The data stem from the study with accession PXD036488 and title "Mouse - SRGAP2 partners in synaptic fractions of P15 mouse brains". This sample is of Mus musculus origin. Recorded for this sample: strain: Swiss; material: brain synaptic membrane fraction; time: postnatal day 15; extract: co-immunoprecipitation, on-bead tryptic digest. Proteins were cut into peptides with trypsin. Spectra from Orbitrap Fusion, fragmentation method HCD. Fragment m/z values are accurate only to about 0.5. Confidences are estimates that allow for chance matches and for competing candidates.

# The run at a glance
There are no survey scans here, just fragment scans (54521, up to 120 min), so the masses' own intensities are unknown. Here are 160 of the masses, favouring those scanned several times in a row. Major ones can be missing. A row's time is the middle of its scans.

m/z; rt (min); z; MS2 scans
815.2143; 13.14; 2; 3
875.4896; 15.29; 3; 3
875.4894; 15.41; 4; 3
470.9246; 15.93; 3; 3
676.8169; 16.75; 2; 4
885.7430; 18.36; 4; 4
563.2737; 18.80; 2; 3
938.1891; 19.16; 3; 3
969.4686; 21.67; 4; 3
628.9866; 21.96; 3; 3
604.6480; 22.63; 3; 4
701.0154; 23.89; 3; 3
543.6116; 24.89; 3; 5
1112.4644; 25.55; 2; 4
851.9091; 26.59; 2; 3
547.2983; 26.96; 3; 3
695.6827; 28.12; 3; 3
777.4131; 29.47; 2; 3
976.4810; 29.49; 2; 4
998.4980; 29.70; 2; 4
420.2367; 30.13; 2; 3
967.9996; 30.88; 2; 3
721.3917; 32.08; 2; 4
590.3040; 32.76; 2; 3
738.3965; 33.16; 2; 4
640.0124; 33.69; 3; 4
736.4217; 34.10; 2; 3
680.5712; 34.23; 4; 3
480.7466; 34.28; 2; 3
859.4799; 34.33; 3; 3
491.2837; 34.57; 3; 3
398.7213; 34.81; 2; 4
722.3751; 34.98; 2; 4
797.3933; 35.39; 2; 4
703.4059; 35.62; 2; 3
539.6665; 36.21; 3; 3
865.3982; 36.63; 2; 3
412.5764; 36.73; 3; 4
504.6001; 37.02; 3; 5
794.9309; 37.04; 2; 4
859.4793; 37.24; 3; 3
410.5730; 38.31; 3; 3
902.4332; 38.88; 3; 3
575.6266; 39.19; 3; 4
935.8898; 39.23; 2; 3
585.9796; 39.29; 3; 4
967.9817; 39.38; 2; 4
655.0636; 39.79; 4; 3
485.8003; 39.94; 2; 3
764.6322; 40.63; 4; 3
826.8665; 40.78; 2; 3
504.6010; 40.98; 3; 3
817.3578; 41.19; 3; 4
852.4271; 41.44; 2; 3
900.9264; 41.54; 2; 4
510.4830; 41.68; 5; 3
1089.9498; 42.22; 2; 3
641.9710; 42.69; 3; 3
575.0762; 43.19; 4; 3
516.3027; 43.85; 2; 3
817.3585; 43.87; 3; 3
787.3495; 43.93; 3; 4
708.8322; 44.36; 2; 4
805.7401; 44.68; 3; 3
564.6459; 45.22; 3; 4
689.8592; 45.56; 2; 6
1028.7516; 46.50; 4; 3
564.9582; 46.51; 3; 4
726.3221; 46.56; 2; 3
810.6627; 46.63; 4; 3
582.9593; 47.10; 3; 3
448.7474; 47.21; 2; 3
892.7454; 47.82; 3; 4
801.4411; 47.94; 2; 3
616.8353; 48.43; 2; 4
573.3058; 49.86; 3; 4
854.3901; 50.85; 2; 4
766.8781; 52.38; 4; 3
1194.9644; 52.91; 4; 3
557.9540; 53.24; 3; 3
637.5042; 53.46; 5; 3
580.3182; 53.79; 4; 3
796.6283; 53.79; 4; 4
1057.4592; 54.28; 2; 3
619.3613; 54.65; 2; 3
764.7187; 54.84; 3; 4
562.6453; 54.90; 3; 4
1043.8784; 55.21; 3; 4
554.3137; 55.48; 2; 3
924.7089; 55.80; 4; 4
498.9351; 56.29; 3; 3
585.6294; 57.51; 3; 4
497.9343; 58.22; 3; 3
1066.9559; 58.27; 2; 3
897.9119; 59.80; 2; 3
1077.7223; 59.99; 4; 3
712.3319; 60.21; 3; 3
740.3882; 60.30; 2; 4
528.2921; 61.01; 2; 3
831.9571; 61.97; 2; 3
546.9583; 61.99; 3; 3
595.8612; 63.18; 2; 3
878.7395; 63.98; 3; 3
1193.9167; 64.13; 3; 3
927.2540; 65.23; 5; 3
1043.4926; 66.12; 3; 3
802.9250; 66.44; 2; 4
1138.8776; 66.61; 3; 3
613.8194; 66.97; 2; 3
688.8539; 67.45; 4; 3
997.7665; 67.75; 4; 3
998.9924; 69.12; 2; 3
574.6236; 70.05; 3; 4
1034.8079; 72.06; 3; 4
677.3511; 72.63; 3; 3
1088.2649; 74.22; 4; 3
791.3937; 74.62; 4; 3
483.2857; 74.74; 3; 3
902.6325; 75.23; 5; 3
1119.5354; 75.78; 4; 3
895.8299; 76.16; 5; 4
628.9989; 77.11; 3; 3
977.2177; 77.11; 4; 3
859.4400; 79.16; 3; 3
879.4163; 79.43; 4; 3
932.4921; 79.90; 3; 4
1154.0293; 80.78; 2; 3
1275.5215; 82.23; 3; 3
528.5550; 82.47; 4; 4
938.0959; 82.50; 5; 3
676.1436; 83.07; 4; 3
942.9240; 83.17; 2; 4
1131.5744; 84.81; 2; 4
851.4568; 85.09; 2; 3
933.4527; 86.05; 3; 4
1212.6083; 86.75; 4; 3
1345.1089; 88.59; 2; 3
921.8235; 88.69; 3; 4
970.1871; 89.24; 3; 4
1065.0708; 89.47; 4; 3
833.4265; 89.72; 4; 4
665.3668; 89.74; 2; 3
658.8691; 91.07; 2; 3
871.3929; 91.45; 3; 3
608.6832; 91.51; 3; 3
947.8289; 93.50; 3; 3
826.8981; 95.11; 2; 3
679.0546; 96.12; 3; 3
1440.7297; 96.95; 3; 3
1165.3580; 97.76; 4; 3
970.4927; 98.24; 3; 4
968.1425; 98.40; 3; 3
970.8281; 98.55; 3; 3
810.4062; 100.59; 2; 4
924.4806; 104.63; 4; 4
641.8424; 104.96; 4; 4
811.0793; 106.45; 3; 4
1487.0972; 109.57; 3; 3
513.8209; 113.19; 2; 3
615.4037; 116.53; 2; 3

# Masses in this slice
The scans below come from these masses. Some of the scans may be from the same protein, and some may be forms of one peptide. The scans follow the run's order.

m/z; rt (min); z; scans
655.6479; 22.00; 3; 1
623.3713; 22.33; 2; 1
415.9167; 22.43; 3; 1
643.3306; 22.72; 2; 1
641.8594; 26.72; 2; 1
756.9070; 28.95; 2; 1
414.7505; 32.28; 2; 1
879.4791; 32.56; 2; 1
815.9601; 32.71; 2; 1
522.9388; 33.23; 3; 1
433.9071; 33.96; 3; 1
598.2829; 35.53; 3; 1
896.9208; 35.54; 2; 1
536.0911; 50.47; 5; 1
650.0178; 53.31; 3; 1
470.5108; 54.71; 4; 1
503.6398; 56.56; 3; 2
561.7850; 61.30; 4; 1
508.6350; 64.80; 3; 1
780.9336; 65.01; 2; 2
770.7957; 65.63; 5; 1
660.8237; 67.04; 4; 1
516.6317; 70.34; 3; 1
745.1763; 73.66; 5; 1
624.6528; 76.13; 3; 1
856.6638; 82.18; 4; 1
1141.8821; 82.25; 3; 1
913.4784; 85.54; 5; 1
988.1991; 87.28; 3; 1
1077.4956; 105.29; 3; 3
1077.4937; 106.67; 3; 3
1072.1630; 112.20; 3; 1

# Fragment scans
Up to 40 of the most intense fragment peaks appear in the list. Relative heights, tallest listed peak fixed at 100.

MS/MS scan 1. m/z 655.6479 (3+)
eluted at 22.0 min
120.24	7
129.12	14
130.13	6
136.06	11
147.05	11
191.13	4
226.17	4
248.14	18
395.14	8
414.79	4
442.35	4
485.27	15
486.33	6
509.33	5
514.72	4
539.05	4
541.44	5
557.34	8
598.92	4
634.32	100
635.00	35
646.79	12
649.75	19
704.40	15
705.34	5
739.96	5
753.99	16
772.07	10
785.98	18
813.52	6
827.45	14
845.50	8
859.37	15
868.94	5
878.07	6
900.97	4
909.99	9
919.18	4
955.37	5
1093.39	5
Interpretation: RRANQQETEM[Oxidation]FYFTK (0.99)
Interpreted peaks: precursor-18(3+) at 649.75, b(12)(2+) at 785.98, y(2) at 248.14, b(11)(2+) at 704.40, b(13)(2+) at 859.37, a(1) or y(1)-18 at 129.12, y(1) at 147.05, imm Y at 136.06, b(14)(2+) at 909.99, y(3) at 395.14, b(9)(2+) at 557.34, b(7)(2+) at 442.35, b(14)-18(2+) at 900.97

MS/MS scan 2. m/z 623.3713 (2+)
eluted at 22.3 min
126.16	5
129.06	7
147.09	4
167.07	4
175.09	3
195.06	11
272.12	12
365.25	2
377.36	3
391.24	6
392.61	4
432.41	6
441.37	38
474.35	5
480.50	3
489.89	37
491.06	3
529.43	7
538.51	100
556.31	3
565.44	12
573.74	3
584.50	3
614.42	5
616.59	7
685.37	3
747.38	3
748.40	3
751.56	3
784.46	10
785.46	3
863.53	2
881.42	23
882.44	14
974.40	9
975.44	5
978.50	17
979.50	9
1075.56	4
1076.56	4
Interpretation: VAPPPPAPKPFK (0.99)
Interpreted peaks: y(10)(2+) at 538.51, y(8)(2+) at 441.37, y(9)(2+) at 489.89, y(8) at 881.42, y(9) at 978.50, y(8)+i at 882.44, y(7) at 784.46, y(9)+i at 979.50, y(1)-18 at 129.06, y(3) at 391.24, precursor-18(2+) at 614.42, y(10) at 1075.56, y(7)(2+) at 392.61, y(1) at 147.09, y(11)(2+) at 573.74, y(7)+i at 785.46, y(8)-18 at 863.53, b(4) at 365.25

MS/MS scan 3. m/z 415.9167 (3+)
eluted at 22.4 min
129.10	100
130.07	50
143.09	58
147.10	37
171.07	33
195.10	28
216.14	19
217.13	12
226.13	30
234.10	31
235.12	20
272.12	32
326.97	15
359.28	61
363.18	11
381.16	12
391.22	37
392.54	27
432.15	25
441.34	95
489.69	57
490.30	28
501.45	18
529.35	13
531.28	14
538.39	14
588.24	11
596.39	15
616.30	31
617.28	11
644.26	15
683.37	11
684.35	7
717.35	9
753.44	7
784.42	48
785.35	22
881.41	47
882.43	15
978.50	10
Same neutral mass as scan 2, in a different charge state and at about the same time. The peaks in common include that scan's y(3), y(7), y(7)(2+), y(8), y(8)(2+), y(9), y(9)(2+) and y(10)(2+).
Interpretation: VAPPPPAPKPFK (0.99)
Interpreted peaks: y(1)-18 at 129.10, y(8)(2+) at 441.34, y(10)(3+) at 359.28, a(2) at 143.09, y(9)(2+) at 489.69, y(7) at 784.42, y(8) at 881.41, y(3) at 391.22, y(1) at 147.10, b(2) at 171.07, y(5) at 616.30, y(7)(2+) at 392.54, y(7)+i at 785.35, y(9)(3+) at 326.97, y(8)+i at 882.43, y(10)(2+) at 538.39, y(5)+i at 617.28, y(9) at 978.50

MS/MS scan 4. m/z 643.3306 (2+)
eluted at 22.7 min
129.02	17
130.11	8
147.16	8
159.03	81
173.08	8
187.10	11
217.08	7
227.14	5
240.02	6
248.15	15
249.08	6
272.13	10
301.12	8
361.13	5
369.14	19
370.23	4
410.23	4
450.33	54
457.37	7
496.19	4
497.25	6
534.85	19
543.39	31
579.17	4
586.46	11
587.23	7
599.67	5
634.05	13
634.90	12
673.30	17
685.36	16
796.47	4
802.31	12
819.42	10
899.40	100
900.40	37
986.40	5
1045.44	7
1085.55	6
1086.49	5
Interpretation: LSWPESEGKPR (0.99)
Interpreted peaks: y(8) at 899.40, imm W at 159.03, y(8)(2+) at 450.33, y(8)+i at 900.40, y(9)(2+) at 543.39, b(3)-18 at 369.14, y(6) at 673.30, precursor-18(2+) at 634.05, y(7) at 802.31, y(5) or y(10)(2+) at 586.46, y(2) at 272.13, a(2) at 173.08, y(4) at 457.37, y(9) at 1085.55, a(9) at 986.40, b(3)-18+i at 370.23

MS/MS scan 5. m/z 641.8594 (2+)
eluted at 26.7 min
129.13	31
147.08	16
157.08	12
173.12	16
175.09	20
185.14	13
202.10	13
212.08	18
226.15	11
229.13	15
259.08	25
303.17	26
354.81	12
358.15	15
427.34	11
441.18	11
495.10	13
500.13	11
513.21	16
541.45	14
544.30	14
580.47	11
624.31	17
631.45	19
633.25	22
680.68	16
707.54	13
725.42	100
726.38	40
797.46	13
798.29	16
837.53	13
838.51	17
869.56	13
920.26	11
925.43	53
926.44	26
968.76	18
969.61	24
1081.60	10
Interpretation: SNGVSLPPLDKR (0.99)
Interpreted peaks: y(6) at 725.42, y(8) at 925.43, y(6)+i at 726.38, y(2) at 303.17, y(8)+i at 926.44, b(3) at 259.08, y(1) at 175.09, y(7) at 838.51, y(4)-18 or y(9)(2+) at 513.21, b(4) at 358.15, y(10)(2+) at 541.45, b(2)-17 at 185.14, b(2) at 202.10, y(1)-18 at 157.08, y(10) at 1081.60

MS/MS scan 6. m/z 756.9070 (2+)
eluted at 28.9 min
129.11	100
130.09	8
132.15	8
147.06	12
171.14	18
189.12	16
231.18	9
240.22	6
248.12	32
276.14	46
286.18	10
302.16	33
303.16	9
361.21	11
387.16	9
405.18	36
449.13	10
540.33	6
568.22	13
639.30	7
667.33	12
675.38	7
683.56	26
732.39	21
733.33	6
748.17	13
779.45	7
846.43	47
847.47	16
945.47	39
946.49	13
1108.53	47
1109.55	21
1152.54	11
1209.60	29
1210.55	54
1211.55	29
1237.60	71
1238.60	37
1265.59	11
Interpretation: FKEYVNGSNLITK (0.99)
Interpreted peaks: y(1)-18 at 129.11, y(11) at 1237.60, y(10) at 1108.53, y(8) at 846.43, b(2) at 276.14, y(9) at 945.47, y(11)+i at 1238.60, b(3) at 405.18, y(2) or a(2) at 248.12, y(12)(2+) at 683.56, y(10)+i at 1109.55, y(7) at 732.39, y(8)+i at 847.47, precursor-18(2+) at 748.17, b(4) at 568.22, y(9)+i at 946.49, b(5) at 667.33, y(1) at 147.06, b(10) at 1152.54, y(3) at 361.21, b(11) at 1265.59, b(3)-18 at 387.16, y(2)-17 at 231.18, a(5) at 639.30, y(6) at 675.38, y(7)+i at 733.33, a(4) at 540.33

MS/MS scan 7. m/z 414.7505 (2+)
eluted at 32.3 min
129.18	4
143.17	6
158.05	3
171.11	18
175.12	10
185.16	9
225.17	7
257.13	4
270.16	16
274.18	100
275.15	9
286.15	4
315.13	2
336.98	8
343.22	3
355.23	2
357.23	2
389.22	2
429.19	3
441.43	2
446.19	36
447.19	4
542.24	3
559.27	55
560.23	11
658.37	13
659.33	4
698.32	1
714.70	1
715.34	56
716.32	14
Interpretation: LGVLGDVR (0.99)
Interpreted peaks: y(2) at 274.18, y(7) at 715.34, y(5) at 559.27, y(4) at 446.19, b(2) at 171.11, b(3) at 270.16, y(7)+i at 716.32, y(6) at 658.37, y(5)+i at 560.23, y(1) at 175.12, a(2) at 143.17, y(2)-17 at 257.13, y(4)+i at 447.19, y(6)+i at 659.33, y(5)-17 at 542.24, y(1)-17 at 158.05, y(4)-17 at 429.19, y(3) at 389.22, a(4) at 355.23

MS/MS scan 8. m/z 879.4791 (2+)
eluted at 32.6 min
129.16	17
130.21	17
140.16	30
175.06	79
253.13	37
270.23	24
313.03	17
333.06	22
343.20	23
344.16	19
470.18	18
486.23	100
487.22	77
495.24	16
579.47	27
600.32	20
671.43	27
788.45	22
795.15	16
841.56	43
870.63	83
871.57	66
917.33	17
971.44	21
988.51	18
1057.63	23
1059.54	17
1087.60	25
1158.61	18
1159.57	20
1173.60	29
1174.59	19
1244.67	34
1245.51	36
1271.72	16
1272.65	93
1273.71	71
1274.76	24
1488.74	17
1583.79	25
Interpretation: LRTDSQSEAVAIQAIR (0.99)
Interpreted peaks: b(4) at 486.23, y(12) at 1272.65, precursor-18(2+) at 870.63, y(1) at 175.06, y(12)+i at 1273.71, y(8) at 841.56, b(2)-17 at 253.13, y(6) at 671.43, b(10) at 1087.60, b(15) at 1583.79, b(2) at 270.23, y(10) at 1057.63, a(3) at 343.20, b(7) at 788.45, b(9)-17 at 971.44, y(5) at 600.32, b(9) at 988.51, b(11) at 1158.61, y(4)-17 at 470.18, y(14) at 1488.74, a(10) at 1059.54, b(8) at 917.33, b(12) at 1271.72

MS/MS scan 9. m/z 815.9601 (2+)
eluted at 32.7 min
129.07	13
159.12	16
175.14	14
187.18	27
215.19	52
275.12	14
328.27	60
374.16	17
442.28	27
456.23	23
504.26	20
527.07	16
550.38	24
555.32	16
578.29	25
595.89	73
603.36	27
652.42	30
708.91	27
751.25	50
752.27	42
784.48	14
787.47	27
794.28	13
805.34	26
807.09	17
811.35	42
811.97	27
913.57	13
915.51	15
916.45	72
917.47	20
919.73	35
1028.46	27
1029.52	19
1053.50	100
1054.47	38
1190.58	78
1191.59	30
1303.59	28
Interpretation: TIIIHHEAIFPSPR (0.99)
Interpreted peaks: y(9) at 1053.50, y(10) at 1190.58, y(10)(2+) at 595.89, y(8) at 916.45, b(3) at 328.27, b(2) at 215.19, y(9)+i at 1054.47, y(10)+i at 1191.59, y(11)(2+) at 652.42, y(11) at 1303.59, y(12)(2+) at 708.91, b(9) at 1028.46, y(5) at 603.36, a(2) at 187.18, y(7) at 787.47, b(5) at 578.29, a(5) at 550.38, y(4) at 456.23, y(8)+i at 917.47, b(9)+i at 1029.52, precursor-18(2+) at 807.09, b(8) at 915.51, y(1) at 175.14

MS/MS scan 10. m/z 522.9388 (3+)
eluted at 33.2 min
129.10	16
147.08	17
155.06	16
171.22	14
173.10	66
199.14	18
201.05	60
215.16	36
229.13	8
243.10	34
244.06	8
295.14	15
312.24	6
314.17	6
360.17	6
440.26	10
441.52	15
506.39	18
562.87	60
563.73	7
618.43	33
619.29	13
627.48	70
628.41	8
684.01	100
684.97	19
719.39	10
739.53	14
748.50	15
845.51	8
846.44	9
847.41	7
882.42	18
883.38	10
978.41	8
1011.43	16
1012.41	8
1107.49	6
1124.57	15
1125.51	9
Interpretation: AEIELEYSRSLEK (0.99)
Interpreted peaks: y(11)(2+) at 684.01, y(10)(2+) at 627.48, a(2) at 173.10, b(2) at 201.05, y(9)(2+) at 562.87, y(10)-18(2+) at 618.43, y(7) at 882.42, y(8)(2+) at 506.39, y(1) at 147.08, y(1)-18 at 129.10, y(8) at 1011.43, y(7)(3+) at 295.14, y(12)(2+) at 748.50, y(9) at 1124.57, y(7)(2+) at 441.52, y(12)-18(2+) at 739.53, y(7)+i at 883.38, y(6) at 719.39, y(9)+i at 1125.51, y(8)+i at 1012.41, b(3) at 314.17, y(9)-17 at 1107.49, y(6)(2+) at 360.17

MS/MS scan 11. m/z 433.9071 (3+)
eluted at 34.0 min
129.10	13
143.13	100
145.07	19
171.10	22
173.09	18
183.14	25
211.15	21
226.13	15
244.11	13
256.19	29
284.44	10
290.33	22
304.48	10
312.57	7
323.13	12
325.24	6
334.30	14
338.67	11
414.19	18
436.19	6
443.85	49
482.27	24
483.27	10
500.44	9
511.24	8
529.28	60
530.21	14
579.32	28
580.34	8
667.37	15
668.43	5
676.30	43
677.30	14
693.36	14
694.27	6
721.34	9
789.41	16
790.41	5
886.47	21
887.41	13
Interpretation: GLENPLFPKER (0.99)
Interpreted peaks: a(2) at 143.13, y(4) at 529.28, y(7)(2+) at 443.85, y(5) at 676.30, b(5)(2+) at 256.19, b(2) at 171.10, y(7) at 886.47, b(4) at 414.19, y(6) at 789.41, y(5)(3+) at 226.13, y(4)+i at 530.21, y(5)+i at 677.30, y(8)(3+) at 334.30, y(7)+i at 887.41, y(5)(2+) at 338.67, b(5) at 511.24, b(6)(2+) at 312.57, y(6)+i at 790.41

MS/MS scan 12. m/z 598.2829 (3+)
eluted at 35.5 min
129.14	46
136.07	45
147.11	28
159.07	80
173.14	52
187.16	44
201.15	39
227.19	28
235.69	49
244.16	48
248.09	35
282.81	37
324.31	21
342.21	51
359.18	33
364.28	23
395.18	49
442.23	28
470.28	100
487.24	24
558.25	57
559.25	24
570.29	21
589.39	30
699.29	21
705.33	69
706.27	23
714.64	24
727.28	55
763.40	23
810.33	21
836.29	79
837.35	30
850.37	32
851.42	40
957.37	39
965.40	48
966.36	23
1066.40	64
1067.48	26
Relative to scan 1, the neutral mass is about 172.10 Da lighter. The peaks in common include scan 1's y(1), y(2) and y(3).
Interpretation: RANQQETEMFYFTK (0.99)
Interpreted peaks: b(4) at 470.28, y(6) at 836.29, y(5) at 705.33, y(8) at 1066.40, y(4) at 558.25, b(6) at 727.28, b(3) at 342.21, b(4)(2+) at 235.69, y(3) at 395.18, y(7) at 965.40, a(1) or y(1)-18 at 129.14, imm Y at 136.07, b(8) at 957.37, y(2) at 248.09, y(9)-18(2+) at 589.39, y(6)+i at 837.35, y(1) at 147.11, a(4) at 442.23, y(8)+i at 1067.48, y(4)+i at 559.25, y(5)+i at 706.27, b(6)(2+) at 364.28, y(7)+i at 966.36, a(5) at 570.29, a(6) at 699.29

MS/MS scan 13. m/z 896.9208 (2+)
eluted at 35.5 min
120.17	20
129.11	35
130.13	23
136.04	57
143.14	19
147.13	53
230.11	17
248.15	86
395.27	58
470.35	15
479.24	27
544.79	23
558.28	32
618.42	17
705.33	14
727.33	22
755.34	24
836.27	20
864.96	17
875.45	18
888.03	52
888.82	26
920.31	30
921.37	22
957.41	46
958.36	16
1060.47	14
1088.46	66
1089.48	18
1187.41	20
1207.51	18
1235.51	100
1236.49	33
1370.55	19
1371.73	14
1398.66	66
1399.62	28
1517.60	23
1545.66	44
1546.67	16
Same neutral mass as scan 12, at another charge and at about the same time. The peaks in common include scan 12's b(6), b(8), y(1), y(2), y(3), y(4), y(5) and y(6).
Interpretation: RANQQETEMFYFTK (0.99)
Interpreted peaks: b(10) at 1235.51, y(2) at 248.15, b(11) at 1398.66, b(9) at 1088.46, y(3) at 395.27, imm Y at 136.04, y(1) at 147.13, precursor-18(2+) at 888.03, b(8) at 957.41, b(12) at 1545.66, a(1) at 129.11, b(10)+i at 1236.49, y(4) at 558.28, b(11)+i at 1399.62, b(8)(2+) at 479.24, b(9)(2+) at 544.79, b(6) at 727.33, imm F at 120.17, y(6) at 836.27, a(10) at 1207.51, b(9)+i at 1089.48, y(2)-18 at 230.11, b(10)(2+) at 618.42, b(8)+i at 958.36, b(12)+i at 1546.67, b(4) at 470.35, y(5) at 705.33, a(9) at 1060.47

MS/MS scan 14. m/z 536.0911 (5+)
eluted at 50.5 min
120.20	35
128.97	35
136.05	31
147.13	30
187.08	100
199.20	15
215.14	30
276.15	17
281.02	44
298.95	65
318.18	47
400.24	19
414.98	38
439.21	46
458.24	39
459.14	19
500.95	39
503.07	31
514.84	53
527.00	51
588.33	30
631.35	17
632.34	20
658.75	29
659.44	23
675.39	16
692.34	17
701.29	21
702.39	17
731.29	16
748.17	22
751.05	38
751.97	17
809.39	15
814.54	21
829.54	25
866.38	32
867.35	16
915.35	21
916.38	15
Interpretation: TIIIHHEAIFPSPRELEGPVYEK selected as M+1 (0.99)
Interpreted peaks: a(2) at 187.08, b(9)(2+) at 514.84, y(5)(2+) at 318.18, y(3) at 439.21, b(8)(2+) at 458.24, y(13)(3+) at 500.95, y(13)(2+) at 751.05, imm F at 120.20, imm Y at 136.05, b(2) at 215.14, y(1) at 147.13, b(10)(2+) at 588.33, y(11)(2+) at 658.75, b(8) at 915.35, y(6) at 692.34, y(2) at 276.15, y(6)-17 or b(18)-18(3+) at 675.39, b(8)+i at 916.38

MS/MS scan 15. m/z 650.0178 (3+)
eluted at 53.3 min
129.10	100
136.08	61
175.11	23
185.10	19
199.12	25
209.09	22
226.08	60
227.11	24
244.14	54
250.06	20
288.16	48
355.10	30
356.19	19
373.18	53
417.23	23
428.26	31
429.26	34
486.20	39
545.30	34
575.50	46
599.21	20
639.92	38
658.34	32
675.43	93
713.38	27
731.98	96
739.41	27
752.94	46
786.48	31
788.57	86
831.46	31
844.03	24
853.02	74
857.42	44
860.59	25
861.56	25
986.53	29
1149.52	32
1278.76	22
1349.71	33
Interpretation: DKEIIAEYEAQIKEIR (0.99)
Interpreted peaks: y(12)(2+) at 731.98, y(11)(2+) at 675.43, y(13)(2+) at 788.57, y(14)(2+) at 853.02, imm Y at 136.08, b(2)-18 at 226.08, b(2) at 244.14, b(3) at 373.18, y(2) at 288.16, y(9)(2+) at 575.50, y(7) at 857.42, b(4) at 486.20, y(10)(2+) at 639.92, y(4) at 545.30, y(7)(2+) at 429.26, y(11) at 1349.71, y(9) at 1149.52, y(5) at 658.34, y(6) at 786.48, b(3)-18 at 355.10, y(8) at 986.53, y(14)-18(2+) at 844.03, y(3) at 417.23, y(1) at 175.11, y(10) at 1278.76, y(3)(2+) at 209.09, b(5) at 599.21

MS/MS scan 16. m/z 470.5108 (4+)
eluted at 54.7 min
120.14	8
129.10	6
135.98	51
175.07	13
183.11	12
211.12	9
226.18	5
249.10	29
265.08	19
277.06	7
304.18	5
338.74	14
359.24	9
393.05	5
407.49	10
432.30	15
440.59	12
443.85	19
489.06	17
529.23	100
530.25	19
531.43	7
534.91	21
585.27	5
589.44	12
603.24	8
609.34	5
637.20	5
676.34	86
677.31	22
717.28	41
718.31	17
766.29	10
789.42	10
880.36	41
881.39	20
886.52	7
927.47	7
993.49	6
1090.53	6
Compared with scan 11, the neutral mass is about 579.31 Da heavier. Recurring here: that scan's y(4), y(5), y(5)(2+), y(6), y(7) and y(7)(2+). Moved by the same mass: that scan's b(4) to 993.49 (b(8) here), b(5) to 1090.53 (b(9) here).
Interpretation: LYFRGLENPLFPKER (0.99)
Interpreted peaks: y(4) at 529.23, y(5) at 676.34, imm Y at 135.98, a(2) at 249.10, y(5)+i at 677.31, y(13)(3+) at 534.91, y(4)+i at 530.25, y(7)(2+) at 443.85, y(4)(2+) at 265.08, y(3) at 432.30, y(5)(2+) at 338.74, y(1) at 175.07, b(7)(2+) at 440.59, y(14)(3+) at 589.44, y(6) at 789.42, imm F at 120.14, y(7) at 886.52, b(2) at 277.06, b(9) at 1090.53, b(8) at 993.49, y(2) at 304.18, a(5) at 609.34, b(5) at 637.20

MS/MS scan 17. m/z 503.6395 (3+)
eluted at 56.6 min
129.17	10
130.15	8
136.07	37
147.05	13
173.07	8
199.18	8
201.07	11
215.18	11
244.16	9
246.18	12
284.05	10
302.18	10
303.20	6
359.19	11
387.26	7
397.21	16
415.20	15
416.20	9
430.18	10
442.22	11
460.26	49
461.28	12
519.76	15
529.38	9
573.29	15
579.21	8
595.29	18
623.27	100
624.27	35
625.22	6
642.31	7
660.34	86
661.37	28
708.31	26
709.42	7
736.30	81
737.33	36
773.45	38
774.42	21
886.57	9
Interpretation: RTTTYLISLTLVK (0.99)
Interpreted peaks: b(5) at 623.27, y(6) at 660.34, b(6) at 736.30, y(4) at 460.26, y(7) at 773.45, imm Y at 136.07, b(6)+i at 737.33, b(5)+i at 624.27, y(6)+i at 661.37, y(7)+i at 774.42, a(5) at 595.29, y(5) at 573.29, y(1) at 147.05, y(2) at 246.18, y(4)+i at 461.28, b(4)-18 or y(4)-18 at 442.22, y(3) or b(3) at 359.19, y(8) at 886.57, y(7)(2+) at 387.26, y(6)-18 at 642.31

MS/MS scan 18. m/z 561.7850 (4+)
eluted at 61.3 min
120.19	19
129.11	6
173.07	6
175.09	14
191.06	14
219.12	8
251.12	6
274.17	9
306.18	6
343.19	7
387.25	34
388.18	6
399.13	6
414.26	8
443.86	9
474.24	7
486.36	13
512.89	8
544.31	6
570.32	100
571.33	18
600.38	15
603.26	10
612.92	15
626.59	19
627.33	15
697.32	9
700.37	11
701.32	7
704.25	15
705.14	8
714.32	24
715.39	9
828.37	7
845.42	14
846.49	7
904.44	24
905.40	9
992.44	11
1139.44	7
Interpretation: ESRDHATLNDIFMNNVIVR (0.99)
Interpreted peaks: b(10)(2+) at 570.32, y(3) at 387.25, y(6) at 714.32, b(11)(2+) at 626.59, imm F at 120.19, y(5) at 600.38, y(1) at 175.09, y(7) at 845.42, y(4) at 486.36, b(12)(2+) at 700.37, y(8) at 992.44, y(6)+i at 715.39, y(6)-17 at 697.32, y(2) at 274.17, b(9)(2+) at 512.89, y(7)+i at 846.49, y(7)-17 at 828.37, b(10) at 1139.44, y(9)-18(2+) at 544.31, y(3)+i at 388.18, b(7)(2+) at 399.13

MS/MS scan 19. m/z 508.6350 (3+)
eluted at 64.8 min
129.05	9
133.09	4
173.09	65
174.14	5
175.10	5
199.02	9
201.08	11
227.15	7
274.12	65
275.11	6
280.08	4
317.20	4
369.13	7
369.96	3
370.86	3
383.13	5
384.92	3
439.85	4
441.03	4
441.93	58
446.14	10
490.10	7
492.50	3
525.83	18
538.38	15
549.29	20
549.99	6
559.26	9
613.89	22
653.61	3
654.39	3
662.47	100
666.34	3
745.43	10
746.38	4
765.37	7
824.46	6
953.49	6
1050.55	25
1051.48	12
Compared with scan 7, this peptide measures about 695.40 Da heavier. Shared peaks include that scan's y(2), y(4) and y(5).
Interpretation: SIPELRLGVLGDVR (0.99)
Interpreted peaks: y(12)(2+) at 662.47, y(2) at 274.12, a(2) at 173.09, y(12)(3+) at 441.93, y(11)(2+) at 613.89, y(10)(2+) at 549.29, b(2) at 201.08, y(4) at 446.14, y(5) at 559.26, b(13)-18(2+) at 666.34

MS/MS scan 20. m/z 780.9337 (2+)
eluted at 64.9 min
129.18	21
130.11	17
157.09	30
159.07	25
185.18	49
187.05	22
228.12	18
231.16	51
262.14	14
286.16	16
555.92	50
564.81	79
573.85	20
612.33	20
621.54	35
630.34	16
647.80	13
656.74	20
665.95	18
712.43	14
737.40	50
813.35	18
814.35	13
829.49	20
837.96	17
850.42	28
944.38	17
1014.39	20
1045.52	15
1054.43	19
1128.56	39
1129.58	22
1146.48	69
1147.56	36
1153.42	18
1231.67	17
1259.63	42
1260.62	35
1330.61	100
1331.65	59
Interpretation: SSAASLGRVDTTIALV (0.99)
Interpreted peaks: b(14) at 1330.61, b(12) at 1146.48, b(14)+i at 1331.65, y(2) at 231.16, y(15)(2+) at 737.40, b(13) at 1259.63, b(12)-18 at 1128.56, b(12)+i at 1147.56, b(13)+i at 1260.62, b(2)-18 at 157.09, b(12)-18+i at 1129.58, b(9) at 829.49, b(12)(2+) at 573.85, b(3)-18 at 228.12, b(14)(2+) at 665.95, y(8)-18 at 813.35, b(10) at 944.38, b(13)(2+) at 630.34, b(11) at 1045.52, b(8)-18 at 712.43

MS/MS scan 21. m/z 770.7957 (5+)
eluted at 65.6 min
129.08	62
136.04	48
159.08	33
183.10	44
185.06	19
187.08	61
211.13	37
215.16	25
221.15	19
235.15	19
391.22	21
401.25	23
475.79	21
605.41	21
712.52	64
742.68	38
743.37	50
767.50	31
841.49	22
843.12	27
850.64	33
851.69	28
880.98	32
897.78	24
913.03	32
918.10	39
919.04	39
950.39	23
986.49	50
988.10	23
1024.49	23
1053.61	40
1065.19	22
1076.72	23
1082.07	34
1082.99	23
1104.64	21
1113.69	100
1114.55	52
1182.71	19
Interpretation: KYVTLSSNGFLLYHPSINDYIHSTHGKEMDLLR selected as M+1 (0.90)
Interpreted peaks: y(19)(2+) at 1113.69, y(12)(2+) at 712.52, y(25)(3+) at 986.49, imm Y at 136.04, y(27)(3+) at 1053.61, b(24)(3+) or y(23)(3+) at 918.10, y(19)(3+) at 742.68, y(14)(2+) at 850.64, y(21)(3+) at 843.12, y(3) at 401.25, b(9) at 950.39, y(26)(3+) at 1024.49, y(18)(2+) at 1065.19, y(19)-18(2+) at 1104.64, b(3) at 391.22, b(9)(2+) at 475.79, b(5) at 605.41

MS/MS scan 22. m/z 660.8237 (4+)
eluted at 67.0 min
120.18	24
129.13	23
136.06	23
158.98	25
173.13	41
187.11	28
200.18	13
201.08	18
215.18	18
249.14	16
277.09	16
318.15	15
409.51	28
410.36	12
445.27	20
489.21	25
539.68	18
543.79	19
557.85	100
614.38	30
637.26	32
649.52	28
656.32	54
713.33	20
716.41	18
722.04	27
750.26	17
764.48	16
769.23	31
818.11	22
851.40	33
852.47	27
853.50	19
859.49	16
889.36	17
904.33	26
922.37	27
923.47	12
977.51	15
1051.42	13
Interpretation: HLSEHVDAPQLASGFEATINNFDK (0.99)
Interpreted peaks: b(10)(2+) at 557.85, precursor-18(4+) at 656.32, y(7) at 851.40, y(5) at 637.26, b(11)(2+) at 614.38, b(14)(2+) at 722.04, y(8) at 922.37, y(8)-18 at 904.33, imm F at 120.18, y(1)-18 at 129.13, b(8)(2+) at 445.27, y(6) at 750.26, b(8) at 889.36, y(9) at 1051.42, y(8)+i at 923.47

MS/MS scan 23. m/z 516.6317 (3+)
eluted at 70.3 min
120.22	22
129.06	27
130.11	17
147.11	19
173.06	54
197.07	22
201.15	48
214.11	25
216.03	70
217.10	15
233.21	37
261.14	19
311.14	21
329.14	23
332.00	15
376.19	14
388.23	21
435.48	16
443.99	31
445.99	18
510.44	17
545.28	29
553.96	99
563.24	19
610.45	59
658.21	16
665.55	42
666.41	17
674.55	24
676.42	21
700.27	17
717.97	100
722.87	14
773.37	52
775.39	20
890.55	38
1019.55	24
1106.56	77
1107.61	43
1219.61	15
Interpretation: LSQISEDVIRLFK (0.99)
Interpreted peaks: y(12)(2+) at 717.97, y(9)(2+) at 553.96, y(9) at 1106.56, y(10)(2+) at 610.45, a(2) at 173.06, b(7) at 773.37, b(2) at 201.15, y(9)+i at 1107.61, y(11)-18(2+) at 665.55, y(7) at 890.55, y(1)-18 at 129.06, y(8) at 1019.55, y(11)(2+) at 674.55, b(3) at 329.14, imm F at 120.22, b(3)-18 at 311.14, y(5) at 676.42, y(6)(2+) at 388.23, y(6) at 775.39, y(4) at 563.24, y(1) at 147.11, y(7)(2+) at 445.99, y(8)(2+) at 510.44, b(6) at 658.21, y(10) at 1219.61

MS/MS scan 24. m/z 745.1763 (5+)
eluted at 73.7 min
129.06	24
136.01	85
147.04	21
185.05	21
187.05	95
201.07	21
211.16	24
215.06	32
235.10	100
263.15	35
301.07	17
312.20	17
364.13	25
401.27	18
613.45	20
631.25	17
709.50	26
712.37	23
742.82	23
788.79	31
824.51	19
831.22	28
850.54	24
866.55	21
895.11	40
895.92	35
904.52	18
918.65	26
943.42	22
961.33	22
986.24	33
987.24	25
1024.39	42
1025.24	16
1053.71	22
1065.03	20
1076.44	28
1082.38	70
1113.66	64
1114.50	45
Interpretation: YVTLSSNGFLLYHPSINDYIHSTHGKEMDLLR selected as M+1 (0.85); something unlisted (0.15)
Interpreted peaks: a(2) at 235.10, imm Y at 136.01, b(10) or y(28)(3+) at 1082.38, y(19)(2+) at 1113.66, y(26)(3+) at 1024.39, b(2) at 263.15, y(25)(3+) at 986.24, y(20)(3+) at 788.79, b(3) at 364.13, y(14)(2+) at 850.54, y(19)(3+) at 742.82, y(12)(2+) at 712.37, y(8)-18 at 943.42, y(8) at 961.33, y(3)(2+) at 201.07, y(18)(2+) at 1065.03, y(7) at 904.52, y(3) at 401.27

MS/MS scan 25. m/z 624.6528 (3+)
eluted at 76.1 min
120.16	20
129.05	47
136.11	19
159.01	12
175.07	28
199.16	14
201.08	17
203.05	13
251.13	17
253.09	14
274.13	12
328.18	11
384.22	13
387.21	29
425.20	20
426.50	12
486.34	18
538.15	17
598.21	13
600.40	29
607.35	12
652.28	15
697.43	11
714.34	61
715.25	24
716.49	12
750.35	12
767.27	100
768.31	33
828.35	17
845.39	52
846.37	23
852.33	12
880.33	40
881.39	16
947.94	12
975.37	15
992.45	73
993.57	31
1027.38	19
Relative to scan 18, the neutral mass is about 372.17 Da lighter. Shared peaks include scan 18's y(1), y(2), y(3), y(4), y(5), y(6), y(7) and y(8). Shifted by that mass, divided by the ion's charge: that scan's b(10) to 767.27 (b(7) here), b(10)(2+) to 384.22 (b(7)(2+) here).
Interpretation: DHATLNDIFMNNVIVR (0.99)
Interpreted peaks: b(7) at 767.27, y(8) at 992.45, y(6) at 714.34, y(7) at 845.39, b(8) at 880.33, b(7)+i at 768.31, y(8)+i at 993.57, y(5) at 600.40, y(3) at 387.21, y(1) at 175.07, y(6)+i at 715.25, y(7)+i at 846.37, b(4) at 425.20, imm F at 120.16, b(9) at 1027.38, y(4) at 486.34, y(7)-17 at 828.35, b(5) at 538.15, b(8)+i at 881.39, b(6) at 652.28, b(2) at 253.09, b(7)(2+) at 384.22, y(2) at 274.13, b(7)-17 at 750.35, y(6)-17 at 697.43

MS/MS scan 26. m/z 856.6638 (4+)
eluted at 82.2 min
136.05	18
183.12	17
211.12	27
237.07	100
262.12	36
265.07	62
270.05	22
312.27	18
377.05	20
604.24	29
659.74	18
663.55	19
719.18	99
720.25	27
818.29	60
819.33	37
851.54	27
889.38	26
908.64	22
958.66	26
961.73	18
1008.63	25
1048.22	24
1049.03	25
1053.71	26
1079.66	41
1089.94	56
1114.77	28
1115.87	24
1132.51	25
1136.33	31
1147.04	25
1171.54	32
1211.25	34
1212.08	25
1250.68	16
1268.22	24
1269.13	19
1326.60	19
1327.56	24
Interpretation: TYLSAEYNLETSRHEGLDVIENAVDNLDSR (0.90)
Interpreted peaks: a(2) at 237.07, y(6) at 719.18, b(2) at 265.07, y(7) at 818.29, b(19)(2+) at 1089.94, y(7)+i at 819.33, y(2) at 262.12, b(21)(2+) at 1211.25, y(5) at 604.24, y(6)+i at 720.25, y(8) at 889.38, y(10) at 1132.51, b(20)(2+) at 1147.04, y(12)-17 at 1327.56, b(22)(2+) at 1268.22, y(3) at 377.05, y(12)-18 at 1326.60, imm Y at 136.05

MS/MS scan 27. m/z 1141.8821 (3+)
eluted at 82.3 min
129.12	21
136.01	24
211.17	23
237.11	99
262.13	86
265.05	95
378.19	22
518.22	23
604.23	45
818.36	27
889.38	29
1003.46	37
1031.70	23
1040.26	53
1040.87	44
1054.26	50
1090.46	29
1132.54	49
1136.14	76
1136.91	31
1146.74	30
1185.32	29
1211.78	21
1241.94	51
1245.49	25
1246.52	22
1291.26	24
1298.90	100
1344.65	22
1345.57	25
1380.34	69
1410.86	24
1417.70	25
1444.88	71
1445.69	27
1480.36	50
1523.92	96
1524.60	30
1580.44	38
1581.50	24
Same neutral mass as scan 26, at another charge and at about the same time. Shared peaks include that scan's b(2), b(20)(2+), y(2), y(5), y(7), y(8) and y(10).
Interpretation: TYLSAEYNLETSRHEGLDVIENAVDNLDSR (0.99)
Interpreted peaks: y(23)(2+) at 1298.90, a(2) at 237.11, y(27)(2+) at 1523.92, b(2) at 265.05, y(2) at 262.13, precursor-18(3+) at 1136.14, y(25)(2+) at 1444.88, y(24)(2+) at 1380.34, b(18)(2+) at 1040.26, y(22)(2+) at 1241.94, y(26)(2+) at 1480.36, y(28)(3+) at 1054.26, y(10) at 1132.54, y(5) at 604.23, y(28)(2+) at 1580.44, y(9) at 1003.46, b(20)(2+) at 1146.74, b(27)(2+) at 1524.60, y(8) at 889.38, b(19)(2+) at 1090.46, y(21)(2+) at 1185.32, y(7) at 818.36, y(11) at 1245.49, imm Y at 136.01, b(25)(2+) at 1410.86, b(18)-18(2+) at 1031.70, b(5)-18 at 518.22, y(12) at 1344.65, y(11)+i at 1246.52, b(3) at 378.19

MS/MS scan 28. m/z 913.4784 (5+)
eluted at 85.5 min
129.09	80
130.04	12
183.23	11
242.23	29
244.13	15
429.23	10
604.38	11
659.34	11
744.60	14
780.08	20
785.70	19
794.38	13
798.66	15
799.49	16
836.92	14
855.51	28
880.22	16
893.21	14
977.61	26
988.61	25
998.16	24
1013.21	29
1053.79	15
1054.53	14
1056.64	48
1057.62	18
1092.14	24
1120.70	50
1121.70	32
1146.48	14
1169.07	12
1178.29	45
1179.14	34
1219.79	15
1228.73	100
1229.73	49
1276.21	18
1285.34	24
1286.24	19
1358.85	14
Interpretation: no reliable match

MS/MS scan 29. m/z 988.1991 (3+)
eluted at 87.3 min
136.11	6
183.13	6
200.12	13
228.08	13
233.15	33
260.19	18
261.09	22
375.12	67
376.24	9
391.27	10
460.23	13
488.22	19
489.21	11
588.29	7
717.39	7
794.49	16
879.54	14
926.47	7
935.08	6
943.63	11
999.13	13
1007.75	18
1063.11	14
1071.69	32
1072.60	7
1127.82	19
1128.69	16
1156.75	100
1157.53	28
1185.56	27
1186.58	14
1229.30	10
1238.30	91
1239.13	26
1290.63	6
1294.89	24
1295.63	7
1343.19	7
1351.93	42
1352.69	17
Interpretation: FINLYGLQQQGIFRVPGSQVEVNDIK (0.99)
Interpreted peaks: y(21)(2+) at 1156.75, y(22)(2+) at 1238.30, y(3) or b(3) at 375.12, y(24)(2+) at 1351.93, a(2) at 233.15, y(19)(2+) at 1071.69, y(11) at 1185.56, y(23)(2+) or b(23)(2+) at 1294.89, b(2) at 261.09, b(4) at 488.22, y(20)(2+) at 1127.82, y(18)(2+) at 1007.75, y(2) at 260.19, y(14)(2+) at 794.49, y(16)(2+) at 879.54, y(11)+i at 1186.58, a(4) at 460.23, y(4) at 489.21, y(17)(2+) at 943.63, y(22)-18(2+) or b(22)-17(2+) at 1229.30, y(8)-18 at 926.47, y(5) at 588.29, y(6) at 717.39, imm Y at 136.11

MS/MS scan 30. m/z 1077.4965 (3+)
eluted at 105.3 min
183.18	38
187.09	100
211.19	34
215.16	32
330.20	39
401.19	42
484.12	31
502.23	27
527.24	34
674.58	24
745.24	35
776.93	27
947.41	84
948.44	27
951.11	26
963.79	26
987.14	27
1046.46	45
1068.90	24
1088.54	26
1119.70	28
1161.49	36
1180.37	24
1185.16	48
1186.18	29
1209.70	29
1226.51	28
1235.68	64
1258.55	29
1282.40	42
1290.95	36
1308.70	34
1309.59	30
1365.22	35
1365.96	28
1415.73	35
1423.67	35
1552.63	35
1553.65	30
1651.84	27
Interpretation: TLDATMQTLQDM[Oxidation]LTVEDFDVSDAFQHSR (0.99)
Interpreted peaks: a(2) at 187.09, y(8) at 947.41, y(21)(2+) at 1235.68, y(20)(2+) at 1185.16, y(9) at 1046.46, b(4) at 401.19, b(3) at 330.20, y(10) at 1161.49, y(12) at 1423.67, y(23)(2+) at 1365.22, y(13) at 1552.63, y(24)(2+) at 1415.73, y(6) at 745.24, y(11) at 1308.70, y(4) at 527.24, b(2) at 215.16, b(5)-18 at 484.12, y(13)+i at 1553.65, y(11)+i at 1309.59, y(19)-18(2+) at 1119.70, y(21)-18(2+) at 1226.51, y(8)+i at 948.44, y(14) at 1651.84, y(13)(2+) at 776.93, b(5) at 502.23

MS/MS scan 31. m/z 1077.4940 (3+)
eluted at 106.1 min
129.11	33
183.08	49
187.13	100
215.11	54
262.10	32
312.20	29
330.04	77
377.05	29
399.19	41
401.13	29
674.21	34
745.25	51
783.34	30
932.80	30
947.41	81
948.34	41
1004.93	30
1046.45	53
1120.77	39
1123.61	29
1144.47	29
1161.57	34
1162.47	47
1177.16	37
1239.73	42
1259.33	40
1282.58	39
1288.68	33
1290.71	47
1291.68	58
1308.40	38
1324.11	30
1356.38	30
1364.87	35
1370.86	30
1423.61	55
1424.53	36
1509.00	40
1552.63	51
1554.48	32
The same precursor as scan 30. A modification may sit on another residue here, which would move the fragments between the two sites. Recurring here: scan 30's y(6), y(8), y(9), y(10), y(11), y(12), y(13) and y(23)(2+).
Interpretation: TLDATM[Oxidation]QTLQDMLTVEDFDVSDAFQHSR (0.98)
Interpreted peaks: a(2) at 187.13, y(8) at 947.41, b(3) at 330.04, y(22)(2+) at 1291.68, y(12) at 1423.61, b(2) at 215.11, y(9) at 1046.45, y(13) at 1552.63, y(6) at 745.25, y(3) at 399.19, y(8)+i at 948.34, y(26)(2+) at 1509.00, y(19)(2+) at 1120.77, y(11) at 1308.40, y(20)(2+) at 1177.16, y(12)+i at 1424.53, y(23)(2+) at 1364.87, y(10) at 1161.57, y(5) at 674.21, y(2) at 262.10, b(4) at 401.13, y(10)-17 at 1144.47, b(3)-18 at 312.20

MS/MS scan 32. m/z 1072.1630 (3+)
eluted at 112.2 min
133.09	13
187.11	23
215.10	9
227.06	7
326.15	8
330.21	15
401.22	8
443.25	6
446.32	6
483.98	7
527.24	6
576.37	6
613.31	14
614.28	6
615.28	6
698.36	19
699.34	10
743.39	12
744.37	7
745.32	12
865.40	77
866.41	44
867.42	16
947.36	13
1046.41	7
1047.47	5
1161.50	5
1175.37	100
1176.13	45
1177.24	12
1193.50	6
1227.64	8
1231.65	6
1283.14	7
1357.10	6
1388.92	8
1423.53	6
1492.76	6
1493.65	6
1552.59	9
Relative to scan 31, this peptide measures about 15.99 Da lighter. Shared peaks include scan 31's b(3), b(4), y(6), y(8), y(9), y(10), y(12) and y(13). Moved by the same mass, divided by the ion's charge: scan 31's y(23)(2+) to 1357.10.
Interpretation: TLDATMQTLQDMLTVEDFDVSDAFQHSR (0.90)
Interpreted peaks: a(2) at 187.11, b(3) at 330.21, y(8) at 947.36, y(6) at 745.32, b(7)-18 at 743.39, b(2) at 215.10, y(13) at 1552.59, y(21)(2+) at 1227.64, b(4) at 401.22, y(9) at 1046.41, y(12) at 1423.53, y(23)(2+) at 1357.10, y(4) at 527.24, y(10) at 1161.50

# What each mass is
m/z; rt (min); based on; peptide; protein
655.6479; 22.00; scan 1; RRANQQETEM[Oxidation]FYFTK; Srgap3
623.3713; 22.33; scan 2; VAPPPPAPKPFK; Agap2
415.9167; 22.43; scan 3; VAPPPPAPKPFK; Agap2
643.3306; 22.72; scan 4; LSWPESEGKPR; Agap2
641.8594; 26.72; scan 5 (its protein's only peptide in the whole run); SNGVSLPPLDKR; Golga2 (rests on one peptide)
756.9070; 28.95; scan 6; FKEYVNGSNLITK; Srgap3
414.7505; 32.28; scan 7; LGVLGDVR; Agap2
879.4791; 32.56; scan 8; LRTDSQSEAVAIQAIR; Agap2
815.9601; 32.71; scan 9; TIIIHHEAIFPSPR; Srgap3
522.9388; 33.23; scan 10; AEIELEYSRSLEK; Srgap3
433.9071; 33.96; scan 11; GLENPLFPKER; Srgap3 (or a close relative)
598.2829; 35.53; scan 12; RANQQETEMFYFTK; Srgap3
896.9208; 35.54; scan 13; RANQQETEMFYFTK; Srgap3
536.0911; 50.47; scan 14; TIIIHHEAIFPSPRELEGPVYEK selected as M+1; Srgap3
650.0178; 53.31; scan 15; DKEIIAEYEAQIKEIR; Srgap3
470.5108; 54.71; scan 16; LYFRGLENPLFPKER; Srgap3 (or a close relative)
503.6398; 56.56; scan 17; RTTTYLISLTLVK; Agap2
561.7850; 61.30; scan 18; ESRDHATLNDIFMNNVIVR; Srgap3
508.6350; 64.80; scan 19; SIPELRLGVLGDVR; Agap2
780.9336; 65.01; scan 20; SSAASLGRVDTTIALV; Agap2
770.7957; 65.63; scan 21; KYVTLSSNGFLLYHPSINDYIHSTHGKEMDLLR selected as M+1; Agap2
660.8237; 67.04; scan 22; HLSEHVDAPQLASGFEATINNFDK; Tubgcp2
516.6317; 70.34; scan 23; LSQISEDVIRLFK; Srgap3
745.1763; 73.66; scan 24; YVTLSSNGFLLYHPSINDYIHSTHGKEMDLLR selected as M+1; Agap2
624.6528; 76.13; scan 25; DHATLNDIFMNNVIVR; Srgap3
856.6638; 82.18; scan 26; TYLSAEYNLETSRHEGLDVIENAVDNLDSR; Srgap3
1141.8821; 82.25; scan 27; TYLSAEYNLETSRHEGLDVIENAVDNLDSR; Srgap3
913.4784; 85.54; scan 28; unlabelled; -
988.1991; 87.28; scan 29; FINLYGLQQQGIFRVPGSQVEVNDIK; Srgap3
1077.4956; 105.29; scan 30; TLDATMQTLQDM[Oxidation]LTVEDFDVSDAFQHSR; Srgap3
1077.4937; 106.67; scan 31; TLDATM[Oxidation]QTLQDMLTVEDFDVSDAFQHSR; Srgap3
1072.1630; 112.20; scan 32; TLDATMQTLQDMLTVEDFDVSDAFQHSR; Srgap3

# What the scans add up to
- Scans 1, 6, 9, 10, 11, 12, 13, 14, 15, 16, 18, 23, 25, 26, 27, 29, 30, 31 and 32: 15 peptides of SLIT-ROBO Rho GTPase-activating protein 3 (Srgap3, Q812A2). These scans cover residues 10-25, 57-69, 109-140, 283-312, 379-406, 428-455, 529-554, 582-596 and 685-707 of its 1099 residues. 2 of the peptides could also come from a close relative.
- Scans 2, 3, 4, 7, 8, 17, 19, 20, 21 and 24: 9 peptides of Arf-GAP with GTPase, ANK repeat and PH domain-containing protein 2 (Agap2, Q3UHD9). These scans cover residues 11-23, 180-191, 210-220, 397-410, 692-724, 917-932 and 1171-1186 of its 1186 residues.